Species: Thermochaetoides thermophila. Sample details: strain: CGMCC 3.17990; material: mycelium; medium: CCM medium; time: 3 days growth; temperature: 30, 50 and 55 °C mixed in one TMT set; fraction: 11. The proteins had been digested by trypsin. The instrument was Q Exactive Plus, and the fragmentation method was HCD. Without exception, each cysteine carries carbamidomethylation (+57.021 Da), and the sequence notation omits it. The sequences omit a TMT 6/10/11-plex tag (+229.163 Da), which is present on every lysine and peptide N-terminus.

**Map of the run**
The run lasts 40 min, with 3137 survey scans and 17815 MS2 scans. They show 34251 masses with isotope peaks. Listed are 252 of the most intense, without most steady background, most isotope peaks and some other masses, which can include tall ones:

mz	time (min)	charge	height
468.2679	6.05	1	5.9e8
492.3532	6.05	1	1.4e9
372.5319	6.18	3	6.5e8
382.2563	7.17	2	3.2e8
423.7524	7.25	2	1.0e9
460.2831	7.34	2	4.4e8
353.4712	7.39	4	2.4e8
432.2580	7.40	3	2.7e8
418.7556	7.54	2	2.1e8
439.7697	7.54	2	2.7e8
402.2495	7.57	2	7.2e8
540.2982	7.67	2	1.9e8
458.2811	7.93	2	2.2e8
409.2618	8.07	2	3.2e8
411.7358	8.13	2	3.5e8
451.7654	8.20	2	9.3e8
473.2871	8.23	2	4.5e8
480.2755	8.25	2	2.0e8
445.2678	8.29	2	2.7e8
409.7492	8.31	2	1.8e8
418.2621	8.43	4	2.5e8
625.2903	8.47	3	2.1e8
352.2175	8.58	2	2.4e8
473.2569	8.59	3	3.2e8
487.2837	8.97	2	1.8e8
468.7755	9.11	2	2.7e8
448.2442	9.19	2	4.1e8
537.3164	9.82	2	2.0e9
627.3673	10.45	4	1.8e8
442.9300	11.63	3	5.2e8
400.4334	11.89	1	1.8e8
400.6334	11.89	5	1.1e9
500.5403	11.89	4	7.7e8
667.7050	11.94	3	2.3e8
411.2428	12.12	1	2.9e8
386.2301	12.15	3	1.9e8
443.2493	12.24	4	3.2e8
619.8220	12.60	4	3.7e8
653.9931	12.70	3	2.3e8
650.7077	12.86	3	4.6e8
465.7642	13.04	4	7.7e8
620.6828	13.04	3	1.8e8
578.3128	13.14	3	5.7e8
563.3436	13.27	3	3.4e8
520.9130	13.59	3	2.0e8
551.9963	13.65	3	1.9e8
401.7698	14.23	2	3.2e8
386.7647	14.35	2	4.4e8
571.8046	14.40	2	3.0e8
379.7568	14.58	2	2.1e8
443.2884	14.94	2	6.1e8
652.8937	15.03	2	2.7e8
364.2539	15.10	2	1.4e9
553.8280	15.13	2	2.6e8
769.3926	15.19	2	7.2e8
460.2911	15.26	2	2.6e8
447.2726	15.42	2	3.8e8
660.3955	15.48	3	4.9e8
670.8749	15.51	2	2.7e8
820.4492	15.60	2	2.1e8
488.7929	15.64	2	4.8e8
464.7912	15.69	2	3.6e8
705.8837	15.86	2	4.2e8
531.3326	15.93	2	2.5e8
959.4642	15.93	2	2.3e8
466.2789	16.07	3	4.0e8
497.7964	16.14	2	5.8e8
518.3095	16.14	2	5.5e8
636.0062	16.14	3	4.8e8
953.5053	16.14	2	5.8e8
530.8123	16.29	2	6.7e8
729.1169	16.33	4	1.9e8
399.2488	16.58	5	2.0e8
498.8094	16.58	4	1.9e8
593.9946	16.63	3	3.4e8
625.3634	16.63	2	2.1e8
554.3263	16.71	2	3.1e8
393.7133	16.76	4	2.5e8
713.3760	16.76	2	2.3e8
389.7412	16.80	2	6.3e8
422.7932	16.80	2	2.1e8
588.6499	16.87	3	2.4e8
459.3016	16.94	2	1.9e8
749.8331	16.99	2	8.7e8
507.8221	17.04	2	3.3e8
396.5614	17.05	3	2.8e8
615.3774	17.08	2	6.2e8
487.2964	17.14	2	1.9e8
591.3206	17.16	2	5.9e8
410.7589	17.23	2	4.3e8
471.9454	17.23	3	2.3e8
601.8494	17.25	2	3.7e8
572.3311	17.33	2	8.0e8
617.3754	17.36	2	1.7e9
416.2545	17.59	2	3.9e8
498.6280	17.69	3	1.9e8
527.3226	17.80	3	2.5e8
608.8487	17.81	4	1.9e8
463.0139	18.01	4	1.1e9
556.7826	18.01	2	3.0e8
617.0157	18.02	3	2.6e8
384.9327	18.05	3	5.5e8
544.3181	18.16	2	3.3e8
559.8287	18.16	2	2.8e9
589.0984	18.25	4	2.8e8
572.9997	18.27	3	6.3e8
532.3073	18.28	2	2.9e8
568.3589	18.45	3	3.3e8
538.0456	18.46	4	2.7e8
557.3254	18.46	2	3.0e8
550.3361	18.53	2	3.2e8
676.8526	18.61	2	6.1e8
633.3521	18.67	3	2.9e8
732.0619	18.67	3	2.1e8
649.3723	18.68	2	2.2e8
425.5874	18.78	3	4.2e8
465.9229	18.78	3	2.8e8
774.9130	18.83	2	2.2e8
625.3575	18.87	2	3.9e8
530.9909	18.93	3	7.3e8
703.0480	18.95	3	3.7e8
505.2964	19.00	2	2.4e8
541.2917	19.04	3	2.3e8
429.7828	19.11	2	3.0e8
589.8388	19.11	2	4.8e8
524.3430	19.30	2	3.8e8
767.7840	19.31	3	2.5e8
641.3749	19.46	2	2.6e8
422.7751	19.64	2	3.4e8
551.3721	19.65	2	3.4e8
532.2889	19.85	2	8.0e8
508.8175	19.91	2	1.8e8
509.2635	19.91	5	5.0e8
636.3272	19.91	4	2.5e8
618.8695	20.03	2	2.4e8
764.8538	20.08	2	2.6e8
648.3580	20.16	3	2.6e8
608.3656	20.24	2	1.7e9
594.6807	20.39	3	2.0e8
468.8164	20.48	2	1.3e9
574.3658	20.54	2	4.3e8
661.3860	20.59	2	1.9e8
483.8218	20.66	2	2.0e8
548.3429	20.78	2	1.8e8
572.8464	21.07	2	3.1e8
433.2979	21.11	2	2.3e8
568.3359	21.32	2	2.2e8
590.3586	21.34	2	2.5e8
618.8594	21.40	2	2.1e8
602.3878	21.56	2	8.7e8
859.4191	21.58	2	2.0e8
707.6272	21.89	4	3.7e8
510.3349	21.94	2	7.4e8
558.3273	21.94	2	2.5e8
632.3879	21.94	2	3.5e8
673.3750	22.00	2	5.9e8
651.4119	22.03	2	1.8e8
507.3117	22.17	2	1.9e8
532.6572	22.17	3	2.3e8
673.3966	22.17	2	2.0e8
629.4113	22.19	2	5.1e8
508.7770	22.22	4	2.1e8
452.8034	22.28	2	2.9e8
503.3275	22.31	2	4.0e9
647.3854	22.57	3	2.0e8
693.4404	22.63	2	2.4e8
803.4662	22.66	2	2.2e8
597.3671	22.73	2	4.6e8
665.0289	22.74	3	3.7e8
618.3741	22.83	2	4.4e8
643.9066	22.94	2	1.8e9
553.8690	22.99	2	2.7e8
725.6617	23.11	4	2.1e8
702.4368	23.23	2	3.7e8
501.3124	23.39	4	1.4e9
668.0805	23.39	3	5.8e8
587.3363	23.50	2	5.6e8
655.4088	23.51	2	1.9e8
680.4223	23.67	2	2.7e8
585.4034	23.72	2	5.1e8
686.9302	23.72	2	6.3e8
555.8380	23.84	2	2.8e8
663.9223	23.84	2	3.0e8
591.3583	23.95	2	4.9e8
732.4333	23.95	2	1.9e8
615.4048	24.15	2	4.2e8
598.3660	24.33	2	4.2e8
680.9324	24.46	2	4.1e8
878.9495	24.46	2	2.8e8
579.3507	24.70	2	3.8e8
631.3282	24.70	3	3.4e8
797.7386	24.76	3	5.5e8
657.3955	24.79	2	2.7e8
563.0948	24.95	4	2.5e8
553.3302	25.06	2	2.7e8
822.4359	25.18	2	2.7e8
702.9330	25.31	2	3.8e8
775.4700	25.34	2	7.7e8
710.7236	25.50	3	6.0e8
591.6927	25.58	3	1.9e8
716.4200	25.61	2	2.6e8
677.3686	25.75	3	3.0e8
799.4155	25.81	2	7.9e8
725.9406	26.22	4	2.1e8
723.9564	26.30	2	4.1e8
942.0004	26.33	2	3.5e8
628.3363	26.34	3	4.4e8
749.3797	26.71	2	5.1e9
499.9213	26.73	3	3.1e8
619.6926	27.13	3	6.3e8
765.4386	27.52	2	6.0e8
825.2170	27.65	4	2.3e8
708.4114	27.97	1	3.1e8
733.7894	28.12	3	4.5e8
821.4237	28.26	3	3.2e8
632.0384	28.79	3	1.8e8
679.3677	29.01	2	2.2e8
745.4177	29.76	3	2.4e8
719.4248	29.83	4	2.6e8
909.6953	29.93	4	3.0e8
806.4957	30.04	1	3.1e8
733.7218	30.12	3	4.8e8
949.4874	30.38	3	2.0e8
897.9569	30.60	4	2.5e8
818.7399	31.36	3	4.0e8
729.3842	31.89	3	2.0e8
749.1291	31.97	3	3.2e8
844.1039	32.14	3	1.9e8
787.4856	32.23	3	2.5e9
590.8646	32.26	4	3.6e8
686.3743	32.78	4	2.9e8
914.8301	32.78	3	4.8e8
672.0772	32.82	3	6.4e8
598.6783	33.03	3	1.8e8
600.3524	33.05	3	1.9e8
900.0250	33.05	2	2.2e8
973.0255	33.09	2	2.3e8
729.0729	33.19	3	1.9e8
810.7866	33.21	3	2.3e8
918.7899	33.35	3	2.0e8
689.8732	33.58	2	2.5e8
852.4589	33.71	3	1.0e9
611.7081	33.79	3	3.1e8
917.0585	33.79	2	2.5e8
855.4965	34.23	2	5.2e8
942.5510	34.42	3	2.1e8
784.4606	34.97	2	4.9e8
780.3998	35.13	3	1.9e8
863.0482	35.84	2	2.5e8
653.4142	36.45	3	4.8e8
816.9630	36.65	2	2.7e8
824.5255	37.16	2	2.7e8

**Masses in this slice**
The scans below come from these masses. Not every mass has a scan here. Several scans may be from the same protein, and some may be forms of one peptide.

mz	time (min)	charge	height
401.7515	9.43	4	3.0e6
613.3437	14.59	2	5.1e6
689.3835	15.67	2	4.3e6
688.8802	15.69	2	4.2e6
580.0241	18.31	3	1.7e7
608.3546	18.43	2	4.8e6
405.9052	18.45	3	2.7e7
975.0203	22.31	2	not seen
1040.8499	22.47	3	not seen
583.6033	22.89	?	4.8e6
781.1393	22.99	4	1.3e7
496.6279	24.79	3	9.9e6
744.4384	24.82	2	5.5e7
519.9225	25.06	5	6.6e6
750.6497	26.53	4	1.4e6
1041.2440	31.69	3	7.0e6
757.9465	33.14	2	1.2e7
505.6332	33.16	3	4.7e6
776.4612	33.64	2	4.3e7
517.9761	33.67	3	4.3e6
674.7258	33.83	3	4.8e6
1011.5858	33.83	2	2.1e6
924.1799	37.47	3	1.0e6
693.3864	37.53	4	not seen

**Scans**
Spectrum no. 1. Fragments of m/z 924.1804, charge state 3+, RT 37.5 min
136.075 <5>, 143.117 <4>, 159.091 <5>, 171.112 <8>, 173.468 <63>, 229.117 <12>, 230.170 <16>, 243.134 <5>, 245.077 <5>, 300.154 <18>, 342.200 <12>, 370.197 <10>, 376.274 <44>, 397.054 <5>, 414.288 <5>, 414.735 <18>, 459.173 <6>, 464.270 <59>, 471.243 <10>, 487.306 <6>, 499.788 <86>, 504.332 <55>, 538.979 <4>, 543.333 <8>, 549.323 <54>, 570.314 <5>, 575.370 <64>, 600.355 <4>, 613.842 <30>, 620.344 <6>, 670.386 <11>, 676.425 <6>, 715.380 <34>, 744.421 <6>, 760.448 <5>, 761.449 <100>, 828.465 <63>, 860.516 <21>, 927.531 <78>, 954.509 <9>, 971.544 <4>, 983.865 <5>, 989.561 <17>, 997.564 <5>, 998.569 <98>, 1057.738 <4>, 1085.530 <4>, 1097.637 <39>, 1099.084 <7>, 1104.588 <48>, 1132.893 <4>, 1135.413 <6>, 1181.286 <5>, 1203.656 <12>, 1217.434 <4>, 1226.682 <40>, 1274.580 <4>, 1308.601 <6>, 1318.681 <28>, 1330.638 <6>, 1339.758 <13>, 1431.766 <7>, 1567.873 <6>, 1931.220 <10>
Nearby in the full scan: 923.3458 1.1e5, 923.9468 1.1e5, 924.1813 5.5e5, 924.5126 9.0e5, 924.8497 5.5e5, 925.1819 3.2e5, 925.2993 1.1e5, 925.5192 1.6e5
ID: ALEGDLVAVELLDVDEVWAQK
Estimated probability: 99%
Peaks accounted for: y4 = 761.45 | b8 = 998.57 | b7 = 927.53 | y3 = 575.37 | b6 = 828.47 | y2 = 504.33 | y7 = 1104.59 | y1 = 376.27 | b10 = 1226.68 | b9 = 1097.64 | b5 = 715.38 | y9 = 1318.68 | y5 = 860.52 | int LEG = 300.15 | y6 = 989.56 | tag ion = 230.17 | b11 = 1339.76 | int DL = 229.12 | y8 = 1203.66 | int VEL = 342.20 | int ELLD = 471.24 | int VA = 171.11 | b3 = 543.33 | y10 = 1431.77 | b13 = 1567.87 | y4-17 = 744.42 | int DVDE = 459.17 | y2-17 = 487.31 | int LE = 243.13 | immonium W = 159.09 | b2 = 414.29 | int DE = 245.08 | y6-18 = 971.54 | b4 = 600.36 | int VA-28 = 143.12

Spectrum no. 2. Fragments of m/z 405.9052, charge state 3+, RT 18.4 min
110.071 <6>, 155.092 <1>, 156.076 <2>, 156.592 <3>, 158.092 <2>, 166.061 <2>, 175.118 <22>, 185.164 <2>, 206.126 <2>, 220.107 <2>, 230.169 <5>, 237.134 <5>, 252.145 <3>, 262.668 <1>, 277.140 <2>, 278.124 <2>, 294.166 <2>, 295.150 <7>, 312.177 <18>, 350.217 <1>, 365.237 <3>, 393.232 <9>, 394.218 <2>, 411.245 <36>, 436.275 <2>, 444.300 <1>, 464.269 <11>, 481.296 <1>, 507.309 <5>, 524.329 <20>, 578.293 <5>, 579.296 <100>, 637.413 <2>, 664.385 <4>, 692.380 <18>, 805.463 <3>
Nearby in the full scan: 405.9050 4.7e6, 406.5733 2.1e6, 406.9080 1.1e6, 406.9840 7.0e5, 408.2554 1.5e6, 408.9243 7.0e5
ID: YADILVHR
Estimated probability: 99%
Peaks accounted for: b3 = 579.30 | y3 = 411.25 | y1 = 175.12 | y4 = 524.33 | b4 = 692.38 | y2 = 312.18 | b2 = 464.27 | b1 = 393.23 | y2-17 = 295.15 | immonium H = 110.07 | tag ion = 230.17 | int VH = 237.13 | a4 = 664.39 | b5 = 805.46 | y2^2 = 156.59 | a1 = 365.24 | y3-17 = 394.22 | y2-18 = 294.17 | y1-17 = 158.09 | y3^2 = 206.13 | a2 = 436.28 | y5 = 637.41 | int LVH = 350.22 | y4^2 = 262.67

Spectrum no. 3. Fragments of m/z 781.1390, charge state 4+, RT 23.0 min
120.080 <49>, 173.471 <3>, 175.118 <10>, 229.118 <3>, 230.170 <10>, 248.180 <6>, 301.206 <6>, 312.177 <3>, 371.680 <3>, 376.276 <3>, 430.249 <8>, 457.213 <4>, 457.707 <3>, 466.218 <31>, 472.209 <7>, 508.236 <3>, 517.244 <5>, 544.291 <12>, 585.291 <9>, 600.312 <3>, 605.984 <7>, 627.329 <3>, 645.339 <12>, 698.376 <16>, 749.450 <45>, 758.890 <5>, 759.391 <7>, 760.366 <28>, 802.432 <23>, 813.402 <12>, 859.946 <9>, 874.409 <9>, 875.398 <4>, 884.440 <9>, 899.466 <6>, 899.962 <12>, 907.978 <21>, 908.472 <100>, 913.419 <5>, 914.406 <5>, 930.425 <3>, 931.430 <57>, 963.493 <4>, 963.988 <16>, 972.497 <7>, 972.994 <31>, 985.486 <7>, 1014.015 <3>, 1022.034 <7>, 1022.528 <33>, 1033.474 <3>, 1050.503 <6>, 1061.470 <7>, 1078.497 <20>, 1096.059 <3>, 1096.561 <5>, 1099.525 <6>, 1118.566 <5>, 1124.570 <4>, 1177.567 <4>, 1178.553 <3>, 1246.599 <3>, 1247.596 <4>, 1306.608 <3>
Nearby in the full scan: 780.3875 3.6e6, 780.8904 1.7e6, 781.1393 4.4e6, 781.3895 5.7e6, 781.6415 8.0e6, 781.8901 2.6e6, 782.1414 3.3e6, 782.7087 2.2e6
ID: AENTDNGFVEPN(deam)KFNTADIICHR
Estimated probability: 99%
Peaks accounted for: y13^2 = 908.47 | b7 = 931.43 | immonium F = 120.08 | y15^2 = 1022.53 | y14^2 = 972.99 | b5 = 760.37 | y11^2 = 802.43 | b8 = 1078.50 | y14-18^2 = 963.99 | y5 = 698.38 | b3 = 544.29 | b4 = 645.34 | y6 = 813.40 | y13-17^2 = 899.96 | y1 = 175.12 | tag ion = 230.17 | y7 = 884.44 | y4 = 585.29 | y12^2 = 859.95 | b6 = 874.41 | b2 = 430.25 | y13^3 = 605.98 | b8-17 = 1061.47 | y8 = 985.49 | y3 = 472.21 | y9 = 1099.53 | a8 = 1050.50 | y13-18^2 = 899.47 | b1 = 301.21 | b7-17 = 914.41 | b7-18 = 913.42 | y16^2 M+1 = 1096.56 | b9 = 1177.57 | y17^2 = 1124.57 | y10 M+1 = 1247.60 | y10 = 1246.60 | y15-17^2 = 1014.02 | b10 = 1306.61 | int VE = 229.12 | y2 = 312.18 | y16^2 = 1096.06 | b4-18 = 627.33

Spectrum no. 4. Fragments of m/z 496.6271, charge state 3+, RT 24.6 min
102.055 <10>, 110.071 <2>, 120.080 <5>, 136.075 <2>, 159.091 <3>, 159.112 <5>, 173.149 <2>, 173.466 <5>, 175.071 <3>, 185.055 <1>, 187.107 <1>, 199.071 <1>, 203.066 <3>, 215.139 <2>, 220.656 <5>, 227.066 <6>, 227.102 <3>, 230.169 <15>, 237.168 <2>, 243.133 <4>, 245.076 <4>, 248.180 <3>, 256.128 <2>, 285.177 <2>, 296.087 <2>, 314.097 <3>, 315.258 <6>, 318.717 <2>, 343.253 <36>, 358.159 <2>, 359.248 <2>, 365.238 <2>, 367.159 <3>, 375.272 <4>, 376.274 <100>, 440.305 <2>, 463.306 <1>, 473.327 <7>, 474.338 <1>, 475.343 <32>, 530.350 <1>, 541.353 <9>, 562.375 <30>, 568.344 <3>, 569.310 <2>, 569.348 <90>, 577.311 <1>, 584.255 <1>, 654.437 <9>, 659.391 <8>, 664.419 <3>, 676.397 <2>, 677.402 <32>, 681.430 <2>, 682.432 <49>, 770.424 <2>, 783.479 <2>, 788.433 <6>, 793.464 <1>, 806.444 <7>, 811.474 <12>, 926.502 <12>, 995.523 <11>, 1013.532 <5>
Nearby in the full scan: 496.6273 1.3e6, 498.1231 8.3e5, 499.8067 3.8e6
ID: LPELEDSVK
Estimated probability: 99%
Peaks accounted for: y1 = 376.27 | b3 = 569.35 | b4 = 682.43 | b1 = 343.25 | y4 = 677.40 | y2 = 475.34 | y3 = 562.38 | tag ion = 230.17 | b6 = 926.50 | b5 = 811.47 | b7-18 = 995.52 | immonium E = 102.06 | a3 = 541.35 | a4 = 654.44 | y4-18 = 659.39 | y5 = 806.44 | y5-18 = 788.43 | a1 = 315.26 | int ED-18 = 227.07 | b7 = 1013.53 | int SV-28 = 159.11 | int EL = 243.13 | int ED = 245.08 | b4-18 = 664.42 | int DS-28 = 175.07 | int DS = 203.07 | int PE = 227.10 | int LED = 358.16 | b2 = 440.31 | a5 = 783.48 | int EL-28 = 215.14 | y1-17 = 359.25 | int DS-18 = 185.06 | int SV = 187.11 | int PELED = 584.26 | b5-18 = 793.46

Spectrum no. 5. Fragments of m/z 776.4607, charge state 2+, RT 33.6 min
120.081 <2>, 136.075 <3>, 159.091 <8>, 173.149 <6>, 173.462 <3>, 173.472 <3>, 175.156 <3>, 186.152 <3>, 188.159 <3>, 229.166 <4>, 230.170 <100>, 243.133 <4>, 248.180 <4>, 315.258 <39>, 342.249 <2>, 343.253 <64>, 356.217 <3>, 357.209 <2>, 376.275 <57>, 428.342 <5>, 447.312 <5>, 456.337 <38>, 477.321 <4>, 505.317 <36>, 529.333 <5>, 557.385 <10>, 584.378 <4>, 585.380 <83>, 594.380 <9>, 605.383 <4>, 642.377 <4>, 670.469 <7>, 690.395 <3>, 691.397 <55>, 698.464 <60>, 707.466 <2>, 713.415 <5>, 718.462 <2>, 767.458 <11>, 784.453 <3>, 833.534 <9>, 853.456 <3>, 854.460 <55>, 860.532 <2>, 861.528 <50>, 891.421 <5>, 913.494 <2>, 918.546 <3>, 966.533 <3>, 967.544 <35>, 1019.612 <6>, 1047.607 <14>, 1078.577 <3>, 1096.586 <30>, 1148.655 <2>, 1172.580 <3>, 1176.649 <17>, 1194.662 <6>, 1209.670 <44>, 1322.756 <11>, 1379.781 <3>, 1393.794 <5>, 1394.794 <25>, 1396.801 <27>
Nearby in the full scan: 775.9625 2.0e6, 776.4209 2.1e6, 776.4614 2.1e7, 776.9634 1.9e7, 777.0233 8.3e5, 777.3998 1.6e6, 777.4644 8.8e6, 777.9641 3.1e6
ID: ILELYWEK
Estimated probability: 99%
Peaks accounted for: tag ion = 230.17 | b3 = 585.38 | b1 = 343.25 | b4 = 698.46 | y1 = 376.28 | y4 = 854.46 | y3 = 691.40 | b5 = 861.53 | y7 = 1209.67 | a1 = 315.26 | b2 = 456.34 | y2 = 505.32 | y5 = 967.54 | y6 = 1096.59 | b7 = 1176.65 | b6 = 1047.61 | precursor-18^2 = 767.46 | a3 = 557.39 | a5 = 833.53 | immonium W = 159.09 | a4 = 670.47 | a6 = 1019.61 | a2 = 428.34 | int LE = 243.13 | y6-18 = 1078.58 | int LEL = 356.22 | immonium Y = 136.08 | a7 = 1148.66

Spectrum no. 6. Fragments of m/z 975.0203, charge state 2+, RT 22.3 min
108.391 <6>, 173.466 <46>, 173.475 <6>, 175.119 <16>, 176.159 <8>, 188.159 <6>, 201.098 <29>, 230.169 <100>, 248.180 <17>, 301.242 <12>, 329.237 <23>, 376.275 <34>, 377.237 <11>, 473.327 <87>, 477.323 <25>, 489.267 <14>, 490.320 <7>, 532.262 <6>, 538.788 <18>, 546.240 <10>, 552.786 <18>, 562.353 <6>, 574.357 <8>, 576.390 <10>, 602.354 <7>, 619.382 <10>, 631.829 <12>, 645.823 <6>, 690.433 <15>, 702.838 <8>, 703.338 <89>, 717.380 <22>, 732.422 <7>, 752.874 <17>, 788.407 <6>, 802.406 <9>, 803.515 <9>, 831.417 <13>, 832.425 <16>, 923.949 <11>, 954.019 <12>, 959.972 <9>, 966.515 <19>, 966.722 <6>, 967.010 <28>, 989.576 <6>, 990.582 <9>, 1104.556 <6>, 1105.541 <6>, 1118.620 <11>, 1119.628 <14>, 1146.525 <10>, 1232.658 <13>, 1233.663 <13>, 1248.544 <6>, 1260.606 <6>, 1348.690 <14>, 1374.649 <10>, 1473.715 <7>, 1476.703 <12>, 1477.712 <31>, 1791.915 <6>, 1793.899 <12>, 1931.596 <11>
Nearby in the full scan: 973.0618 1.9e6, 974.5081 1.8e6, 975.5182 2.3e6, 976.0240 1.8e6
ID: VCLN(deam)NEGELNVTK
Estimated probability: 98%
Peaks accounted for: tag ion = 230.17 | y1 = 376.28 | precursor-17^2 M+1 = 967.01 | y2 = 477.32 | b1 = 329.24 | b4 = 717.38 | precursor-17^2 = 966.52 | y4 = 690.43 | b2 = 489.27 | y8 M+1 = 1119.63 | b5 = 831.42 | y9 M+1 = 1233.66 | y9 = 1232.66 | a1 = 301.24 | y8 = 1118.62 | b8 = 1146.53 | y3 = 576.39 | y5 = 803.52 | a3 = 574.36 | b3 = 602.35 | y7 = 989.58

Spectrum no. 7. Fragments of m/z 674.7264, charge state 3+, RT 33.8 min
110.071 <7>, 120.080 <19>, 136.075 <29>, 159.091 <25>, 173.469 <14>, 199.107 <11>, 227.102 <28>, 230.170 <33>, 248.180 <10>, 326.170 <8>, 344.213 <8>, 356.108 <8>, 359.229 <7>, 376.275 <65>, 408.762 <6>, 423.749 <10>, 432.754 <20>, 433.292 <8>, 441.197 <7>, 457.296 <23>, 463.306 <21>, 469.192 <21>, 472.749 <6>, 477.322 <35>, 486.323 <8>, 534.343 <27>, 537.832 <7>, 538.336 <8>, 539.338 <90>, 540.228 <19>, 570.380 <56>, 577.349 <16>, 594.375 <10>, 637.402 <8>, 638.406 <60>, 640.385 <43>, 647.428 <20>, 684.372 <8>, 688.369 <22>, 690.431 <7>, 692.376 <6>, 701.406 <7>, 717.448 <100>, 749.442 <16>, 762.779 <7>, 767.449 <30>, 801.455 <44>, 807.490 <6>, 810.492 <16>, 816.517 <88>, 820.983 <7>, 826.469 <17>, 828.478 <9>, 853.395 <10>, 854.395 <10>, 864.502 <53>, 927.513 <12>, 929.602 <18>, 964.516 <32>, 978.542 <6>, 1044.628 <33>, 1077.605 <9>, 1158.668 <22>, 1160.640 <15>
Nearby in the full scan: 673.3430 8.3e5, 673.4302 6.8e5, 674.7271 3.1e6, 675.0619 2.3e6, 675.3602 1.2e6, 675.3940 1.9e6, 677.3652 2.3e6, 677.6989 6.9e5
ID: NILFVIN(deam)NPEVYK
Estimated probability: 98%
Peaks accounted for: b4 = 717.45 | y2 = 539.34 | b5 = 816.52 | y1 = 376.28 | y3 = 638.41 | b3 = 570.38 | y5 = 864.50 | tag ion = 230.17 | b7 = 1044.63 | y4 = 767.45 | immonium Y = 136.08 | int PE = 227.10 | b2 = 457.30 | b8 = 1158.67 | y5^2 = 432.75 | immonium F = 120.08 | b6 = 929.60 | y4-18 = 749.44 | int PE-28 = 199.11 | y5-18^2 = 423.75 | int PEV = 326.17 | b1 = 344.21 | y6 = 978.54

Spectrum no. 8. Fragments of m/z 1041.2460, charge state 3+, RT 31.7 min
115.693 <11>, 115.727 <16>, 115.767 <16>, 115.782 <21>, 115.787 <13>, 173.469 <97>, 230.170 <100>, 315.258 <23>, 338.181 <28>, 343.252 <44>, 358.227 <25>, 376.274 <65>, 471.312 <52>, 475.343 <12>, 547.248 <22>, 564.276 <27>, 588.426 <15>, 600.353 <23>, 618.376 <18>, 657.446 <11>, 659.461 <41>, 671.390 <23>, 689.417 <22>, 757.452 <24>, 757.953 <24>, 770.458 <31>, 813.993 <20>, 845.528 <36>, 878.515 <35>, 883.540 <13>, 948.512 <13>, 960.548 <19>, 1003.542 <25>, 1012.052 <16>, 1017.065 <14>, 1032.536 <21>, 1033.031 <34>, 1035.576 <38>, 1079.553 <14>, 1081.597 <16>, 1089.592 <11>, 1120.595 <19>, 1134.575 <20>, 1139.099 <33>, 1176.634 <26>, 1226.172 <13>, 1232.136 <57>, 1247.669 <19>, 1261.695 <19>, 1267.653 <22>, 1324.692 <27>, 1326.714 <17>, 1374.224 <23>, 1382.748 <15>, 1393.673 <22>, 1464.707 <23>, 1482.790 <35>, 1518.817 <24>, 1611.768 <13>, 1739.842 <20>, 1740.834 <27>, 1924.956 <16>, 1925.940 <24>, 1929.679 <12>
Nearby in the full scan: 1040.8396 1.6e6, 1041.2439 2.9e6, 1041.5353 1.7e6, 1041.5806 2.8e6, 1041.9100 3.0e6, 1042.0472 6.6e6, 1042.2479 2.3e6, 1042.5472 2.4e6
ID: QLEAVLSEGKIEYNEDADALVK
Estimated probability: 99%
Peaks accounted for: tag ion = 230.17 | y1 = 376.27 | b18^2 = 1232.14 | b2 = 471.31 | y4 = 659.46 | precursor-17^3 = 1035.58 | y6 = 845.53 | b12^2 = 878.52 | b16^2 = 1139.10 | b5 = 770.46 | y17^2 = 1176.63 | y14-17^2 = 1003.54 | b1 = 358.23 | b10^2 M+1 = 757.95 | b10^2 = 757.45 | b3 = 600.35 | b4 = 671.39 | y21-17^2 = 1374.22 | b19^2 = 1267.65 | b11^2 = 813.99 | y19^2 = 1261.70 | y7 = 960.55 | b15^2 = 1081.60 | y14^2 = 1012.05 | y3 = 588.43 | y21^2 = 1382.75 | b14^2 = 1017.07 | y18^2 = 1226.17 | b6 = 883.54 | y2 = 475.34 | y8 = 1089.59
Likely interfering peptide: IQFAGQEMLTGLPEYR (2+), giving y2 = 338.18 | y4 = 564.28 | b3 = 618.38 | b4 = 689.42 | y8 = 948.51 | y9 = 1079.55 | b8 = 1134.58 | b9 = 1247.67 | y12 = 1393.67 | y13 = 1464.71 | b12 = 1518.82 | y14 = 1611.77 | y15 = 1739.84

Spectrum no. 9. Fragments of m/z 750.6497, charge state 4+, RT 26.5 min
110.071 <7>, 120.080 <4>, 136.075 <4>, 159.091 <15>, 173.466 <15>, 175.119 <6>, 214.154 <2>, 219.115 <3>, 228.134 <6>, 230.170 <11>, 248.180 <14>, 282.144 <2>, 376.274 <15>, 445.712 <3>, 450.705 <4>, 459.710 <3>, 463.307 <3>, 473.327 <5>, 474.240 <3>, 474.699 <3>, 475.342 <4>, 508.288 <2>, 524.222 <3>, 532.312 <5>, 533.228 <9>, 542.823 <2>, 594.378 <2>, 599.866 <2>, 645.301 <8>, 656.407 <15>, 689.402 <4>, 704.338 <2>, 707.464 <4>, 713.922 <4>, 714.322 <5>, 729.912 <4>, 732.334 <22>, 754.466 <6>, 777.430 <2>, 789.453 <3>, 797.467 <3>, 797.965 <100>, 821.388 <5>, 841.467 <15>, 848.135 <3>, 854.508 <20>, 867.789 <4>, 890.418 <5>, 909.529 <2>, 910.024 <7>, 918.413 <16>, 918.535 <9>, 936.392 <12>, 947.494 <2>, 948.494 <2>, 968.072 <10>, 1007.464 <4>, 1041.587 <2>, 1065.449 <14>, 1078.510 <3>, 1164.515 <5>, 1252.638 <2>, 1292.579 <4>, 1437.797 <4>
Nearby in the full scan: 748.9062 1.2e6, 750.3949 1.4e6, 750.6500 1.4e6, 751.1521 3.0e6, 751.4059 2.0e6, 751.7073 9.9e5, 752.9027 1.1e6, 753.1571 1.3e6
ID: EN(deam)GNSWM(ox)VQIPADLKPGHYVLR
Estimated probability: 95%
Peaks accounted for: y12^2 = 797.97 | b5 = 732.33 | y13^2 = 854.51 | b6 = 918.41 | y9^2 = 656.41 | y7 = 841.47 | immonium W = 159.09 | b7 = 1065.45 | tag ion = 230.17 | y15^2 = 968.07 | y14^2 = 918.54 | b4 = 645.30 | y14-17^2 = 910.02 | immonium H = 110.07 | int VQ = 228.13 | int PADLK = 754.47 | y1 = 175.12 | a6 = 890.42 | b8 = 1164.52 | b5-18 = 714.32 | y12^3 = 532.31 | y10^2 = 713.92 | immonium Y = 136.08 | b9 = 1292.58 | y12-17^2 = 789.45 | b2 = 474.24 | y16^2 = 1041.59 | y14-18^2 = 909.53 | y8^2 = 599.87 | a5 = 704.34

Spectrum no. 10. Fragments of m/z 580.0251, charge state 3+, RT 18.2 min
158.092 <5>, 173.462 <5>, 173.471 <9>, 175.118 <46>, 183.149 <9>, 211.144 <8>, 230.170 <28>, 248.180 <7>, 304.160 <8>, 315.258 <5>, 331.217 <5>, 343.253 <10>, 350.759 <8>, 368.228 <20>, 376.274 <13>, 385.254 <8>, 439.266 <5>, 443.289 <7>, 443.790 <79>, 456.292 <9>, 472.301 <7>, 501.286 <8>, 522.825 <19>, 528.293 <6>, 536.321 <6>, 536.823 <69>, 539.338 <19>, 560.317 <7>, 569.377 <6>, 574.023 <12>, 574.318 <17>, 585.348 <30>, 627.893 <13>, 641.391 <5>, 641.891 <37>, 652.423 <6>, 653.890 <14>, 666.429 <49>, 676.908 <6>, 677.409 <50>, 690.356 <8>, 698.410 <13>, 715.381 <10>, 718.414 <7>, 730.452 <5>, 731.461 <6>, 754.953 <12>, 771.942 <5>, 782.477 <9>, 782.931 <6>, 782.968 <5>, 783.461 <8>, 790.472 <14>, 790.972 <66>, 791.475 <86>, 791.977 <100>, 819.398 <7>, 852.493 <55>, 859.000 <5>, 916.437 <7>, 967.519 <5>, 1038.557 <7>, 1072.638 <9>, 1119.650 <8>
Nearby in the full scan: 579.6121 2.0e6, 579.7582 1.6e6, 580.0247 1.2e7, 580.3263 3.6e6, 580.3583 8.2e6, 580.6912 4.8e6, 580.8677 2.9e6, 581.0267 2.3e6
ID: LKADGEPIAPLR
Estimated probability: 99%
Peaks accounted for: b4^2 = 443.79 | b6^2 = 536.82 | y8 = 852.49 | b9^2 = 677.41 | y6 = 666.43 | y1 = 175.12 | b8^2 = 641.89 | b7^2 = 585.35 | tag ion = 230.17 | y3-17 = 368.23 | y11^2 = 698.41 | precursor-18^3 = 574.02 | b1 = 343.25 | y4 = 456.29 | int PI-28 = 183.15 | b6 = 1072.64 | b11^2 = 782.48 | int PI = 211.14 | y3 = 385.25 | b2^2 = 350.76 | y10 = 1038.56 | b5^2 = 472.30 | y5 = 569.38 | y9 = 967.52 | a1 = 315.26 | y4-17 = 439.27 | y1-17 = 158.09

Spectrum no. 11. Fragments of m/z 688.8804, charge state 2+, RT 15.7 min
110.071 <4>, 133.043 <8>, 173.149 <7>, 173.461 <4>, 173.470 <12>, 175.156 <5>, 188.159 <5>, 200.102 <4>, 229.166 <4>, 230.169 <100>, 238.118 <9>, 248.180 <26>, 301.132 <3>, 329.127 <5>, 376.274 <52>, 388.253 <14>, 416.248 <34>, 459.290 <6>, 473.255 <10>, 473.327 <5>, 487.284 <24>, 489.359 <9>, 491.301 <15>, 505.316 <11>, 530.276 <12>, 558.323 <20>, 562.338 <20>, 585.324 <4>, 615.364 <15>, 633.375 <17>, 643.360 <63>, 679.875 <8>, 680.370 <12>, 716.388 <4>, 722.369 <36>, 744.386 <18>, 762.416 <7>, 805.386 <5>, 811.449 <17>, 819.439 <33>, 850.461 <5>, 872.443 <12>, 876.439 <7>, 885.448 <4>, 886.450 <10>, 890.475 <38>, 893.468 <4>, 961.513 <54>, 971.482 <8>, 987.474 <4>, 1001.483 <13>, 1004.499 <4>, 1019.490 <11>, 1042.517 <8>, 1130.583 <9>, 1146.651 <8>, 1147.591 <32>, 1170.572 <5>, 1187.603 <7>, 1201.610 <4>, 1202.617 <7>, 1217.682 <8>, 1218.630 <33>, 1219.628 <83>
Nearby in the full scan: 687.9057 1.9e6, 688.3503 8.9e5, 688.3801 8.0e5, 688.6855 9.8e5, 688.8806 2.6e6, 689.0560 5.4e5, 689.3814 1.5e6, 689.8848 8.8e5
ID: WAAGEQEK
Estimated probability: 99%
Peaks accounted for: tag ion = 230.17 | y7 = 961.51 | y1 = 376.27 | y6 = 890.48 | b1 = 416.25 | y5 = 819.44 | b2 = 487.28 | b3 = 558.32 | b5 = 744.39 | y3 = 633.38 | y3-18 = 615.36 | a1 = 388.25 | b7 = 1001.48 | precursor-17^2 = 680.37 | b6 = 872.44 | y2 = 505.32 | precursor-18^2 = 679.88 | y4 = 762.42 | a2 = 459.29 | a5 = 716.39 | int AAG = 200.10

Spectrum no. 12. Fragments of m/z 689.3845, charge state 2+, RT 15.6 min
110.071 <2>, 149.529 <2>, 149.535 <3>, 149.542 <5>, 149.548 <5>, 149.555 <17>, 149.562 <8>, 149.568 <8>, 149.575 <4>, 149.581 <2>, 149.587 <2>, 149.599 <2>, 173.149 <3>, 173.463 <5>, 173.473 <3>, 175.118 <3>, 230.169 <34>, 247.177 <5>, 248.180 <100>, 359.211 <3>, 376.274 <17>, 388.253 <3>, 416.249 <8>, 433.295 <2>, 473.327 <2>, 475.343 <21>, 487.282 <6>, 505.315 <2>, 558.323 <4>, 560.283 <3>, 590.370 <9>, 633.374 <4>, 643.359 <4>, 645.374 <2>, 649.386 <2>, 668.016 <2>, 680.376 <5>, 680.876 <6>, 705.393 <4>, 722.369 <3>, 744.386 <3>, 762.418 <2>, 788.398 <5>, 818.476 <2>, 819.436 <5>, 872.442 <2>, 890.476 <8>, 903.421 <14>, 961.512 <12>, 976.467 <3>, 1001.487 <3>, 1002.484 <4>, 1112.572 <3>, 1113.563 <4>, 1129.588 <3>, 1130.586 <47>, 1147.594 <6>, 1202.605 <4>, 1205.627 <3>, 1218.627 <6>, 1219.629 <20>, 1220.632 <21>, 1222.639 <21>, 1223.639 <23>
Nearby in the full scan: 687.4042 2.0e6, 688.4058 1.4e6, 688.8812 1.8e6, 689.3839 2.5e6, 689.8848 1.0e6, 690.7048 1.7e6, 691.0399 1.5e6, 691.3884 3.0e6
ID: WAAGEQEK via the M+1 peak
Estimated probability: 99%
Peaks accounted for: tag ion = 230.17 | y1 = 376.27 | y7 = 961.51 | y6 = 890.48 | b1 = 416.25 | b2 = 487.28 | y5 = 819.44 | y3 = 633.37 | b3 = 558.32 | b7 M+1 = 1002.48 | b5 = 744.39 | b7 = 1001.49 | a1 = 388.25 | b6 = 872.44 | y2 = 505.32 | y4 = 762.42

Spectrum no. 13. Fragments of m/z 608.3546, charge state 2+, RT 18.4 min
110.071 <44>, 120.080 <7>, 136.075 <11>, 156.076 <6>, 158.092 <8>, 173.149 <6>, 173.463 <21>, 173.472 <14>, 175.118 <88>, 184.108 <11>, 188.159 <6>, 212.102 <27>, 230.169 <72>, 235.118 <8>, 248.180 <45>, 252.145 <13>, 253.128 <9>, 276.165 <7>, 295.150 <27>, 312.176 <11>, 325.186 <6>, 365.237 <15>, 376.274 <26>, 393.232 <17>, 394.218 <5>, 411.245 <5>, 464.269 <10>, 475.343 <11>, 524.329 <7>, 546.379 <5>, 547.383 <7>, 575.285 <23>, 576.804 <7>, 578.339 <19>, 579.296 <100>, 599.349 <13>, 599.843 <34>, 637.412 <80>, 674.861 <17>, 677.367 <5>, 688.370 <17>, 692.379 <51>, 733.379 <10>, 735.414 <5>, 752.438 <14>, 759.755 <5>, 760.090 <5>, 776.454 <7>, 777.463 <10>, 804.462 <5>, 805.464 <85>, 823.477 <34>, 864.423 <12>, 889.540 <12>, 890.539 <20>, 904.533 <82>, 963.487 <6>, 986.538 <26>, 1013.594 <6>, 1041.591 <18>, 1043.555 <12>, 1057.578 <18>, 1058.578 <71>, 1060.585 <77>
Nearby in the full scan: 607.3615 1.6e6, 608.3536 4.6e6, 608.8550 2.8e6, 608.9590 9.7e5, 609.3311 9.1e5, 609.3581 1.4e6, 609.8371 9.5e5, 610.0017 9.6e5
The same neutral mass as scan 2, in a different charge state and at about the same time. The peaks in common include scan 2's b3, b4, b5, y1, y2, y3, y4 and y5.
ID: YADILVHR
Estimated probability: 99%
Peaks accounted for: b3 = 579.30 | y1 = 175.12 | b5 = 805.46 | b6 = 904.53 | y5 = 637.41 | tag ion = 230.17 | b4 = 692.38 | immonium H = 110.07 | precursor-17^2 = 599.84 | y7 = 823.48 | y2-17 = 295.15 | b7 = 1041.59 | b1 = 393.23 | a1 = 365.24 | y6 = 752.44 | precursor-18^2 = 599.35 | immonium Y = 136.08 | y2 = 312.18 | a5 = 777.46 | b2 = 464.27 | y1-17 = 158.09 | y4 = 524.33 | a7 = 1013.59 | y3 = 411.25 | y3-17 = 394.22 | y6-17 = 735.41

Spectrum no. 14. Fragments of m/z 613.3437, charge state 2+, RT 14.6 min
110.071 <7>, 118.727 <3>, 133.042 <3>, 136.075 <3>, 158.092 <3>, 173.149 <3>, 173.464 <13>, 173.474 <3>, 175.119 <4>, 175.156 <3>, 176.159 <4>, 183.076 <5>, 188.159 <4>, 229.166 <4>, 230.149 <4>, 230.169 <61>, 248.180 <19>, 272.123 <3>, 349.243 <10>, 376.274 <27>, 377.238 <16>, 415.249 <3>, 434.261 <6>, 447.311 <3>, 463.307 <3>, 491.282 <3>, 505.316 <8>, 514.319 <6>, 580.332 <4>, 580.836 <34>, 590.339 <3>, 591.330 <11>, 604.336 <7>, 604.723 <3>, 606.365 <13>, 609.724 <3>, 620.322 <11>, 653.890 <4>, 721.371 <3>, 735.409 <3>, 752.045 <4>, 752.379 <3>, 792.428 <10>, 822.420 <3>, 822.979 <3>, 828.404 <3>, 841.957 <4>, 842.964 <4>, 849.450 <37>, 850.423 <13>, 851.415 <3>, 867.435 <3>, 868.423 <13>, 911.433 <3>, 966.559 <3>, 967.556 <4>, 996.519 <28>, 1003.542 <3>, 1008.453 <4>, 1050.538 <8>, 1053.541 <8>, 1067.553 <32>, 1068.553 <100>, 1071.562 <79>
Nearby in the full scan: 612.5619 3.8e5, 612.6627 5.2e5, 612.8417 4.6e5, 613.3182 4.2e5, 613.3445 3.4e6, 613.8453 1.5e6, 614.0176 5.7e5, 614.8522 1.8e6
ID: FGGETEK
Estimated probability: 99%
Peaks accounted for: tag ion = 230.17 | y6 = 849.45 | y1 = 376.27 | b1 = 377.24 | y3 = 606.37 | b4 = 620.32 | y5 = 792.43 | a1 = 349.24 | y2 = 505.32 | precursor-18^2 = 604.34 | b2 = 434.26 | y4 = 735.41 | b5 = 721.37 | b3 = 491.28

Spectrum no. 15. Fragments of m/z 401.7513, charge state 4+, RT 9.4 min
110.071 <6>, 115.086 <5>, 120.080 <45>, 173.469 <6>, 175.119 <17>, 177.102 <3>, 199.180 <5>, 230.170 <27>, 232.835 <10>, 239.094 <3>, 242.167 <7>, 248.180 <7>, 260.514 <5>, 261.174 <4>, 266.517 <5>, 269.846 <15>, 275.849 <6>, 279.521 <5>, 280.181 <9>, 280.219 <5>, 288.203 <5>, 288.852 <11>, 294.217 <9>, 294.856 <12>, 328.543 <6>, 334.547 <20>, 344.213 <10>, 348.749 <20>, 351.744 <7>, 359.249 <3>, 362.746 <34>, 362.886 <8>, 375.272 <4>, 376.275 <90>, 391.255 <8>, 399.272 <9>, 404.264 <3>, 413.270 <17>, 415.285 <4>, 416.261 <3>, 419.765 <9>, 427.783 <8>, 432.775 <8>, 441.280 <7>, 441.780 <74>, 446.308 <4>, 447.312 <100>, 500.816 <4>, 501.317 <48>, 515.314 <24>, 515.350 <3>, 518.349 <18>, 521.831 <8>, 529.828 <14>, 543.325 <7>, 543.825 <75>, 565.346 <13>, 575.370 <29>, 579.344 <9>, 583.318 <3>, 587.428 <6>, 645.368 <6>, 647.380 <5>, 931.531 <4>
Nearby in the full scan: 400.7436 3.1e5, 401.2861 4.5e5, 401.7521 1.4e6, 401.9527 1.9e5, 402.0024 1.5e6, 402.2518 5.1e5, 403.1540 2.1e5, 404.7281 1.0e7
ID: KHTGFGAAK
Estimated probability: 99%
Peaks accounted for: y2 = 447.31 | y1 = 376.28 | b6^2 = 543.83 | b4^2 = 441.78 | y3-17 = 501.32 | immonium F = 120.08 | b2^2 = 362.75 | y4 = 575.37 | tag ion = 230.17 | b5^2 = 515.31 | y3 = 518.35 | b3^2 = 413.27 | b4^3 = 294.86 | b7^2 = 579.34 | b1^2 = 294.22 | b6^3 = 362.89 | b4-18^2 = 432.78 | b2^3 = 242.17 | b3^3 = 275.85 | immonium H = 110.07 | b1 = 587.43 | b3-18^2 = 404.26 | y1-17 = 359.25

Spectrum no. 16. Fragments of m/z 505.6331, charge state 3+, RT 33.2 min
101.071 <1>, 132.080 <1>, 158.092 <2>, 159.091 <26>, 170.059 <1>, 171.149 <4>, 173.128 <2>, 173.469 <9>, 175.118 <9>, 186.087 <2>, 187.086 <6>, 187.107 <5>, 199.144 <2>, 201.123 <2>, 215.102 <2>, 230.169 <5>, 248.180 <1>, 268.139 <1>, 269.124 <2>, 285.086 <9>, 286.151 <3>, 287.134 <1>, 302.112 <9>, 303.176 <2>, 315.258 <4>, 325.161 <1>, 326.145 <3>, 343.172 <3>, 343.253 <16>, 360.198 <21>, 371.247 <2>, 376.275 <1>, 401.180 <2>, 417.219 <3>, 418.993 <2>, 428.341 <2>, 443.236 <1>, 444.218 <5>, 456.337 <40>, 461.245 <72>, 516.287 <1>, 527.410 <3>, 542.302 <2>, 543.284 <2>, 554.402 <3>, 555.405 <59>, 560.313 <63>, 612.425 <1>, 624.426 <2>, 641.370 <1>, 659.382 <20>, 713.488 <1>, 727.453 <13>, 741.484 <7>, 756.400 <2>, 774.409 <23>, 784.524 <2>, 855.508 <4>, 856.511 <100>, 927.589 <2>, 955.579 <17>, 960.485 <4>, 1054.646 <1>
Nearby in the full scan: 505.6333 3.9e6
ID: IIVWDVVTGQR
Estimated probability: 99%
Peaks accounted for: b5 = 856.51 | y4 = 461.25 | y5 = 560.31 | b3 = 555.41 | b2 = 456.34 | immonium W = 159.09 | y7 = 774.41 | y3 = 360.20 | y6 = 659.38 | b6 = 955.58 | b1 = 343.25 | y1 = 175.12 | int WD = 302.11 | b4 = 741.48 | y4-17 = 444.22 | tag ion = 230.17 | int DV-28 = 187.11 | a1 = 315.26 | int VV-28 = 171.15 | y8 = 960.49 | a3 = 527.41 | y3-17 = 343.17 | y2-17 = 286.15 | int VWD = 401.18 | a2 = 428.34 | y5-18 = 542.30 | y5-17 = 543.28 | int GQ = 186.09 | y1-17 = 158.09 | int DV = 215.10 | y2 = 303.18 | int VT = 201.12 | int VV = 199.14 | int VT-28 = 173.13 | a6 = 927.59 | int TGQ-18 = 269.12 | y7-18 = 756.40 | a4 = 713.49 | int TGQ = 287.13 | y6-18 = 641.37 | immonium Q = 101.07 | b7 = 1054.65 | y4-18 = 443.24

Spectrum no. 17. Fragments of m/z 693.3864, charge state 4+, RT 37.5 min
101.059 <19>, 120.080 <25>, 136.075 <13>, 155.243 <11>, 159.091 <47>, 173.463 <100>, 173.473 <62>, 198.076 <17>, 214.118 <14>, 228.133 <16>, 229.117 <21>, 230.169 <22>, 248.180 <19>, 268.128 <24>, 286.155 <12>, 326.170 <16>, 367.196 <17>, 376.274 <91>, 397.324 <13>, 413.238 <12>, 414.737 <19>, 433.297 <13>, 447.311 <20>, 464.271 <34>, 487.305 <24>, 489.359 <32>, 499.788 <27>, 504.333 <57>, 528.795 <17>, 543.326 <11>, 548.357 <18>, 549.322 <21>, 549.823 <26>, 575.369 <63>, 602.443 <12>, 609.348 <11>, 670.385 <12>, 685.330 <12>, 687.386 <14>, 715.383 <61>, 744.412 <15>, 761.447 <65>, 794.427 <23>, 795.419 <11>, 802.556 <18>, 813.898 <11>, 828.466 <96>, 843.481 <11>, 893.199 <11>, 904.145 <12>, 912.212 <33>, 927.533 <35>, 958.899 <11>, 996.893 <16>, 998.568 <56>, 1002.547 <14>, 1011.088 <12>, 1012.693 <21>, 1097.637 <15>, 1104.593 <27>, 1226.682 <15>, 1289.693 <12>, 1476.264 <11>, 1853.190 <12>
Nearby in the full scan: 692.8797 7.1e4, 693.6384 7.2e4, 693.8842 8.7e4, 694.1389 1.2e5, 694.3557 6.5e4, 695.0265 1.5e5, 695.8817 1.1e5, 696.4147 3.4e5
The same neutral mass as scan 1, at another charge and at about the same time. The peaks in common include that scan's b8, b9, b10, y1, y2, y3, y4 and y7.
ID: ALEGDLVAVELLDVDEVWAQK
Estimated probability: 99%
Peaks accounted for: b6 = 828.47 | y1 = 376.27 | y4 = 761.45 | y3 = 575.37 | b5 = 715.38 | y2 = 504.33 | b8 = 998.57 | immonium W = 159.09 | b7 = 927.53 | y7 = 1104.59 | y2-17 = 487.31 | tag ion = 230.17 | int DL = 229.12 | b10 = 1226.68 | b9 = 1097.64 | y4-17 = 744.41 | a5 = 687.39 | int AVEL = 413.24 | int VW = 286.16 | y5-17 = 843.48 | b3 = 543.33

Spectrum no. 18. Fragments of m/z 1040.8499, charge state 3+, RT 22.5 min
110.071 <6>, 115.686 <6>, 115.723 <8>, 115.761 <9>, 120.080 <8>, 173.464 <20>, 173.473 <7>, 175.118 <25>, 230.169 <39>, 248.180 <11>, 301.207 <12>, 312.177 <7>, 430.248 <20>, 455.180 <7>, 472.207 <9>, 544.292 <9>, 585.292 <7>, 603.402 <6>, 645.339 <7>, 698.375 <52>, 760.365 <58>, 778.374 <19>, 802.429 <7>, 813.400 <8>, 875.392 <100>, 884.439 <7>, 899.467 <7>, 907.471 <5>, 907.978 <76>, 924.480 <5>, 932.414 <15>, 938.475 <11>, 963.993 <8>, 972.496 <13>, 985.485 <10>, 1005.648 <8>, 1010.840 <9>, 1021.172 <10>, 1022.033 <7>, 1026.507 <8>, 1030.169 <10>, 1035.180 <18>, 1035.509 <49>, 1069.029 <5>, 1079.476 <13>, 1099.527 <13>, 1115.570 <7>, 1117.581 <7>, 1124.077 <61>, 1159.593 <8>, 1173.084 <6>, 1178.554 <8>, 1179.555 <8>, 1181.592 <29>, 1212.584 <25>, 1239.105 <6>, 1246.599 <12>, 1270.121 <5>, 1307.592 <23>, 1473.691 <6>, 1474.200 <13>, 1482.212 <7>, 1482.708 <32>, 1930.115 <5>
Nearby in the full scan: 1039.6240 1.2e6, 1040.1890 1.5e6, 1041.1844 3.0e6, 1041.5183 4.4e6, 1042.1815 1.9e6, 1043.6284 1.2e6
Relative to scan 3, this peptide measures about 1.00 Da lighter. The peaks in common include that scan's y4, y5, y6, y7, y8, y9, y10 and y11^2. Shifted by that mass, divided by the ion's charge: scan 3's y13^2 to 907.98, y14^2 to 972.50, y15^2 to 1022.03, y17^2 to 1124.08.
ID: AENTDNGFVEPNKFNTADIICHR
Estimated probability: 99%
Peaks accounted for: y13^2 = 907.98 | y17^2 = 1124.08 | b5 = 760.37 | y5 = 698.38 | precursor-17^3 M+1 = 1035.51 | tag ion = 230.17 | y1 = 175.12 | b2 = 430.25 | precursor-17^3 = 1035.18 | y14^2 = 972.50 | y9 = 1099.53 | b1 = 301.21 | y10 = 1246.60 | y8 = 985.49 | y3 = 472.21 | b3 = 544.29 | immonium F = 120.08 | y14-17^2 = 963.99 | y6 = 813.40 | y15^2 = 1022.03 | y2 = 312.18 | b4 = 645.34 | y4 = 585.29 | y17-17^2 = 1115.57 | y7 = 884.44 | y3-17 = 455.18 | y11^2 = 802.43 | y13-17^2 = 899.47 | immonium H = 110.07

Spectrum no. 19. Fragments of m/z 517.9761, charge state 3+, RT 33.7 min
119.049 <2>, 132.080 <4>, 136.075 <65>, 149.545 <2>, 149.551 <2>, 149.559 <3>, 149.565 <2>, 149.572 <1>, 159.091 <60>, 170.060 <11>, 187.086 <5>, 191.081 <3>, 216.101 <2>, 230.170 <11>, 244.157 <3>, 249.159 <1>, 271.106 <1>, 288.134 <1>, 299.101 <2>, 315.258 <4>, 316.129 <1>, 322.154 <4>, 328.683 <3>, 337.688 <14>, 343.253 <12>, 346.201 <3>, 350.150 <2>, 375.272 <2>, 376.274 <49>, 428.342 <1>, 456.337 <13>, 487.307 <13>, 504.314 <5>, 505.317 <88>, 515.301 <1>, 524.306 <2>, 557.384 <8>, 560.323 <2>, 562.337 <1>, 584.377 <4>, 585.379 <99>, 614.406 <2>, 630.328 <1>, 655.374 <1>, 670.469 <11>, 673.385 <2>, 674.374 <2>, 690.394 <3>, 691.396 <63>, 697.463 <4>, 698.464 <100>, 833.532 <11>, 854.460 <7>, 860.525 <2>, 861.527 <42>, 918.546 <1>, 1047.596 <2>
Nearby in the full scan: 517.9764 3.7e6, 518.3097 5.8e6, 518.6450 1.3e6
The same neutral mass as scan 5, in a different charge state and at about the same time. The peaks in common include scan 5's b3, b4, b5, b6, y1, y2, y3 and y4.
ID: ILELYWEK
Estimated probability: 99%
Peaks accounted for: b4 = 698.46 | b3 = 585.38 | y2 = 505.32 | immonium Y = 136.08 | y3 = 691.40 | immonium W = 159.09 | y1 = 376.27 | b5 = 861.53 | y3-17^2 = 337.69 | y2-18 = 487.31 | b2 = 456.34 | b1 = 343.25 | tag ion = 230.17 | a4 = 670.47 | a5 = 833.53 | a3 = 557.38 | y4 = 854.46 | a1 = 315.26 | int YW-28 = 322.15 | y2-18^2 = 244.16 | y3^2 = 346.20 | b6 = 1047.60 | int YW = 350.15 | y3-17 = 674.37 | y3-18 = 673.39 | int WE = 316.13 | a2 = 428.34 | int WE-28 = 288.13

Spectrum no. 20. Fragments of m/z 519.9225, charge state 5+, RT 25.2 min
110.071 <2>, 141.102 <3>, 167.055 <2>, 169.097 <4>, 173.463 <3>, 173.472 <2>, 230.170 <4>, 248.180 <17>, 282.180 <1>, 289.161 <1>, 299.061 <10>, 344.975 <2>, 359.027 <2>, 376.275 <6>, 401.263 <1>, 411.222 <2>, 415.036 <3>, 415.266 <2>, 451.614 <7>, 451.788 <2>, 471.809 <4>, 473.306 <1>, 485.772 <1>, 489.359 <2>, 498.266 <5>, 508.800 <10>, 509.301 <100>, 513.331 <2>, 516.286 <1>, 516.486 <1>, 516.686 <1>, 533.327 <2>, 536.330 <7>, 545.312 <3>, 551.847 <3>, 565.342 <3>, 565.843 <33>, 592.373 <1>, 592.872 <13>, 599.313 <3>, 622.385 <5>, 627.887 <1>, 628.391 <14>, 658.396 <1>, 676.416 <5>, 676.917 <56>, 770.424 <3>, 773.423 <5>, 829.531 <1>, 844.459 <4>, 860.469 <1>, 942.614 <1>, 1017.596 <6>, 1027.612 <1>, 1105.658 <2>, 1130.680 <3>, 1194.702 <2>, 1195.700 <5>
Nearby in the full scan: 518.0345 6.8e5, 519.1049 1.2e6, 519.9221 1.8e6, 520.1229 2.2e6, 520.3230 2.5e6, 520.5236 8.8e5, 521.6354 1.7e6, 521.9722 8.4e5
ID: not identified

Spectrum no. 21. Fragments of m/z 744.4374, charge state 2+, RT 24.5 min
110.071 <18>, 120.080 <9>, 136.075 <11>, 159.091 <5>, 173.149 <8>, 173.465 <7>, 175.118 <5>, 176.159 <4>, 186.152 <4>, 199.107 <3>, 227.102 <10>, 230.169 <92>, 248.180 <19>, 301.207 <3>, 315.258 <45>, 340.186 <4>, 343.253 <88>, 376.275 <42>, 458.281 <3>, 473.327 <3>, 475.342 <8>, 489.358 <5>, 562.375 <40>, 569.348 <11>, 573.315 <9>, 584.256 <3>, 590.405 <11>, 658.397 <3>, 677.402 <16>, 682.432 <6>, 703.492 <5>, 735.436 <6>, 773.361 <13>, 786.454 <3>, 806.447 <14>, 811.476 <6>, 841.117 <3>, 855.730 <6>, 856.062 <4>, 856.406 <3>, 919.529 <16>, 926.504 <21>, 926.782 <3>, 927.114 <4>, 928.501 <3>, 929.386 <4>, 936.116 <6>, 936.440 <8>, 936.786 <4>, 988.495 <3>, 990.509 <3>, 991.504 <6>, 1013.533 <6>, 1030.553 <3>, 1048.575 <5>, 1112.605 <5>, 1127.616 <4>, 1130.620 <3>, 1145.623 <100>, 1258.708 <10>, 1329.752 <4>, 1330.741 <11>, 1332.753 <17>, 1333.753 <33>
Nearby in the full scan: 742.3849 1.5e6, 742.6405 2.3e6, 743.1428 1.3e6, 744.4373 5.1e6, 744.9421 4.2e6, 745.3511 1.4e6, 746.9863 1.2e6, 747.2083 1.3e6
The same neutral mass as scan 4, in a different charge state and at about the same time. The peaks in common include scan 4's b5, b6, b7, y1, y2, y3, y4 and y5.
ID: LPELEDSVK
Estimated probability: 99%
Peaks accounted for: y8 = 1145.62 | tag ion = 230.17 | b1 = 343.25 | a1 = 315.26 | y1 = 376.28 | y3 = 562.38 | b6 = 926.50 | y4 = 677.40 | y6 = 919.53 | y5 = 806.45 | b3 = 569.35 | int PE = 227.10 | y8^2 = 573.32 | y2 = 475.34 | b5 = 811.48 | precursor-18^2 = 735.44 | b4 = 682.43 | b7 = 1013.53 | b8 = 1112.61 | y7 = 1048.58 | y8-18 = 1127.62 | int PEL = 340.19 | int PE-28 = 199.11 | y7-18 = 1030.55 | int PELED = 584.26

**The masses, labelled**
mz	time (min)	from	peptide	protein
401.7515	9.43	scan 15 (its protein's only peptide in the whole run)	KHTGFGAAK	tRNA pseudouridine synthase 1 (G0S3J9) (rests on one peptide)
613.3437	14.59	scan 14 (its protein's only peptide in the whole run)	FGGETEK	2',3'-cyclic-nucleotide 3'-phosphodiesterase (G0S975) (rests on one peptide)
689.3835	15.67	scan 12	WAAGEQEK via the M+1 peak	Putative transcriptional repressor protein (G0RY49)
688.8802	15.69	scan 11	WAAGEQEK	Putative transcriptional repressor protein (G0RY49)
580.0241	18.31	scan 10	LKADGEPIAPLR	RNB domain-containing protein (G0S7F4)
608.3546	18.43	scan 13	YADILVHR	RNB domain-containing protein (G0S7F4)
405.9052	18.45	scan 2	YADILVHR	RNB domain-containing protein (G0S7F4)
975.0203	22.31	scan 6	VCLN(deam)NEGELNVTK	Uncharacterized protein (G0S7T6)
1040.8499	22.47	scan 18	AENTDNGFVEPNKFNTADIICHR	lytic cellulose monooxygenase (C4-dehydrogenating) (G0S5P8)
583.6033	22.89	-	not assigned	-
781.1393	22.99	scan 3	AENTDNGFVEPN(deam)KFNTADIICHR	lytic cellulose monooxygenase (C4-dehydrogenating) (G0S5P8)
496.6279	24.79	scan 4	LPELEDSVK	Uncharacterized protein (G0S7T6)
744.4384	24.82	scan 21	LPELEDSVK	Uncharacterized protein (G0S7T6)
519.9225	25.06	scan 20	not assigned	-
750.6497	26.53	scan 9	EN(deam)GNSWM(ox)VQIPADLKPGHYVLR	lytic cellulose monooxygenase (C4-dehydrogenating) (G0S5P8)
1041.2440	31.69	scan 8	QLEAVLSEGKIEYNEDADALVK	RNB domain-containing protein (G0S7F4)
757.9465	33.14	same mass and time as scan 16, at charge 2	IIVWDVVTGQR	Putative transcriptional repressor protein (G0RY49)
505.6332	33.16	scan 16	IIVWDVVTGQR	Putative transcriptional repressor protein (G0RY49)
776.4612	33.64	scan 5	ILELYWEK	RNB domain-containing protein (G0S7F4)
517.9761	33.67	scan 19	ILELYWEK	RNB domain-containing protein (G0S7F4)
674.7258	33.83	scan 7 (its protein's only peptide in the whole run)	NILFVIN(deam)NPEVYK	Nascent polypeptide-associated complex subunit alpha (G0S1Q9) (rests on one peptide)
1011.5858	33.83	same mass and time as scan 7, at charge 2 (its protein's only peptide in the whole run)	NILFVIN(deam)NPEVYK	Nascent polypeptide-associated complex subunit alpha (G0S1Q9) (rests on one peptide)
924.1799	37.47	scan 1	ALEGDLVAVELLDVDEVWAQK	RNB domain-containing protein (G0S7F4)
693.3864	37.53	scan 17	ALEGDLVAVELLDVDEVWAQK	RNB domain-containing protein (G0S7F4)

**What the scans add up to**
- Scans 1, 2, 5, 8, 10, 13, 17 and 19: 5 peptides of RNB domain-containing protein (CTHT_0027950, G0S7F4, Chaetomium thermophilum). These scans cover residues 468-488, 893-904, 1048-1077 and 1161-1168 of its 1348 residues.
- Scans 3, 9 and 18: 2 peptides of lytic cellulose monooxygenase (C4-dehydrogenating) (CTHT_0025030, G0S5P8, Chaetomium thermophilum). These scans cover residues 58-80 and 156-177 of its 346 residues.
- Scans 4, 6 and 21: 2 peptides of Uncharacterized protein (CTHT_0028760, G0S7T6, Chaetomium thermophilum). These scans cover residues 231-239 and 249-261 of its 500 residues.
- Scans 11, 12 and 16: 2 peptides of Putative transcriptional repressor protein (CTHT_0005420, G0RY49, Chaetomium thermophilum). These scans cover residues 159-169 and 365-372 of its 397 residues.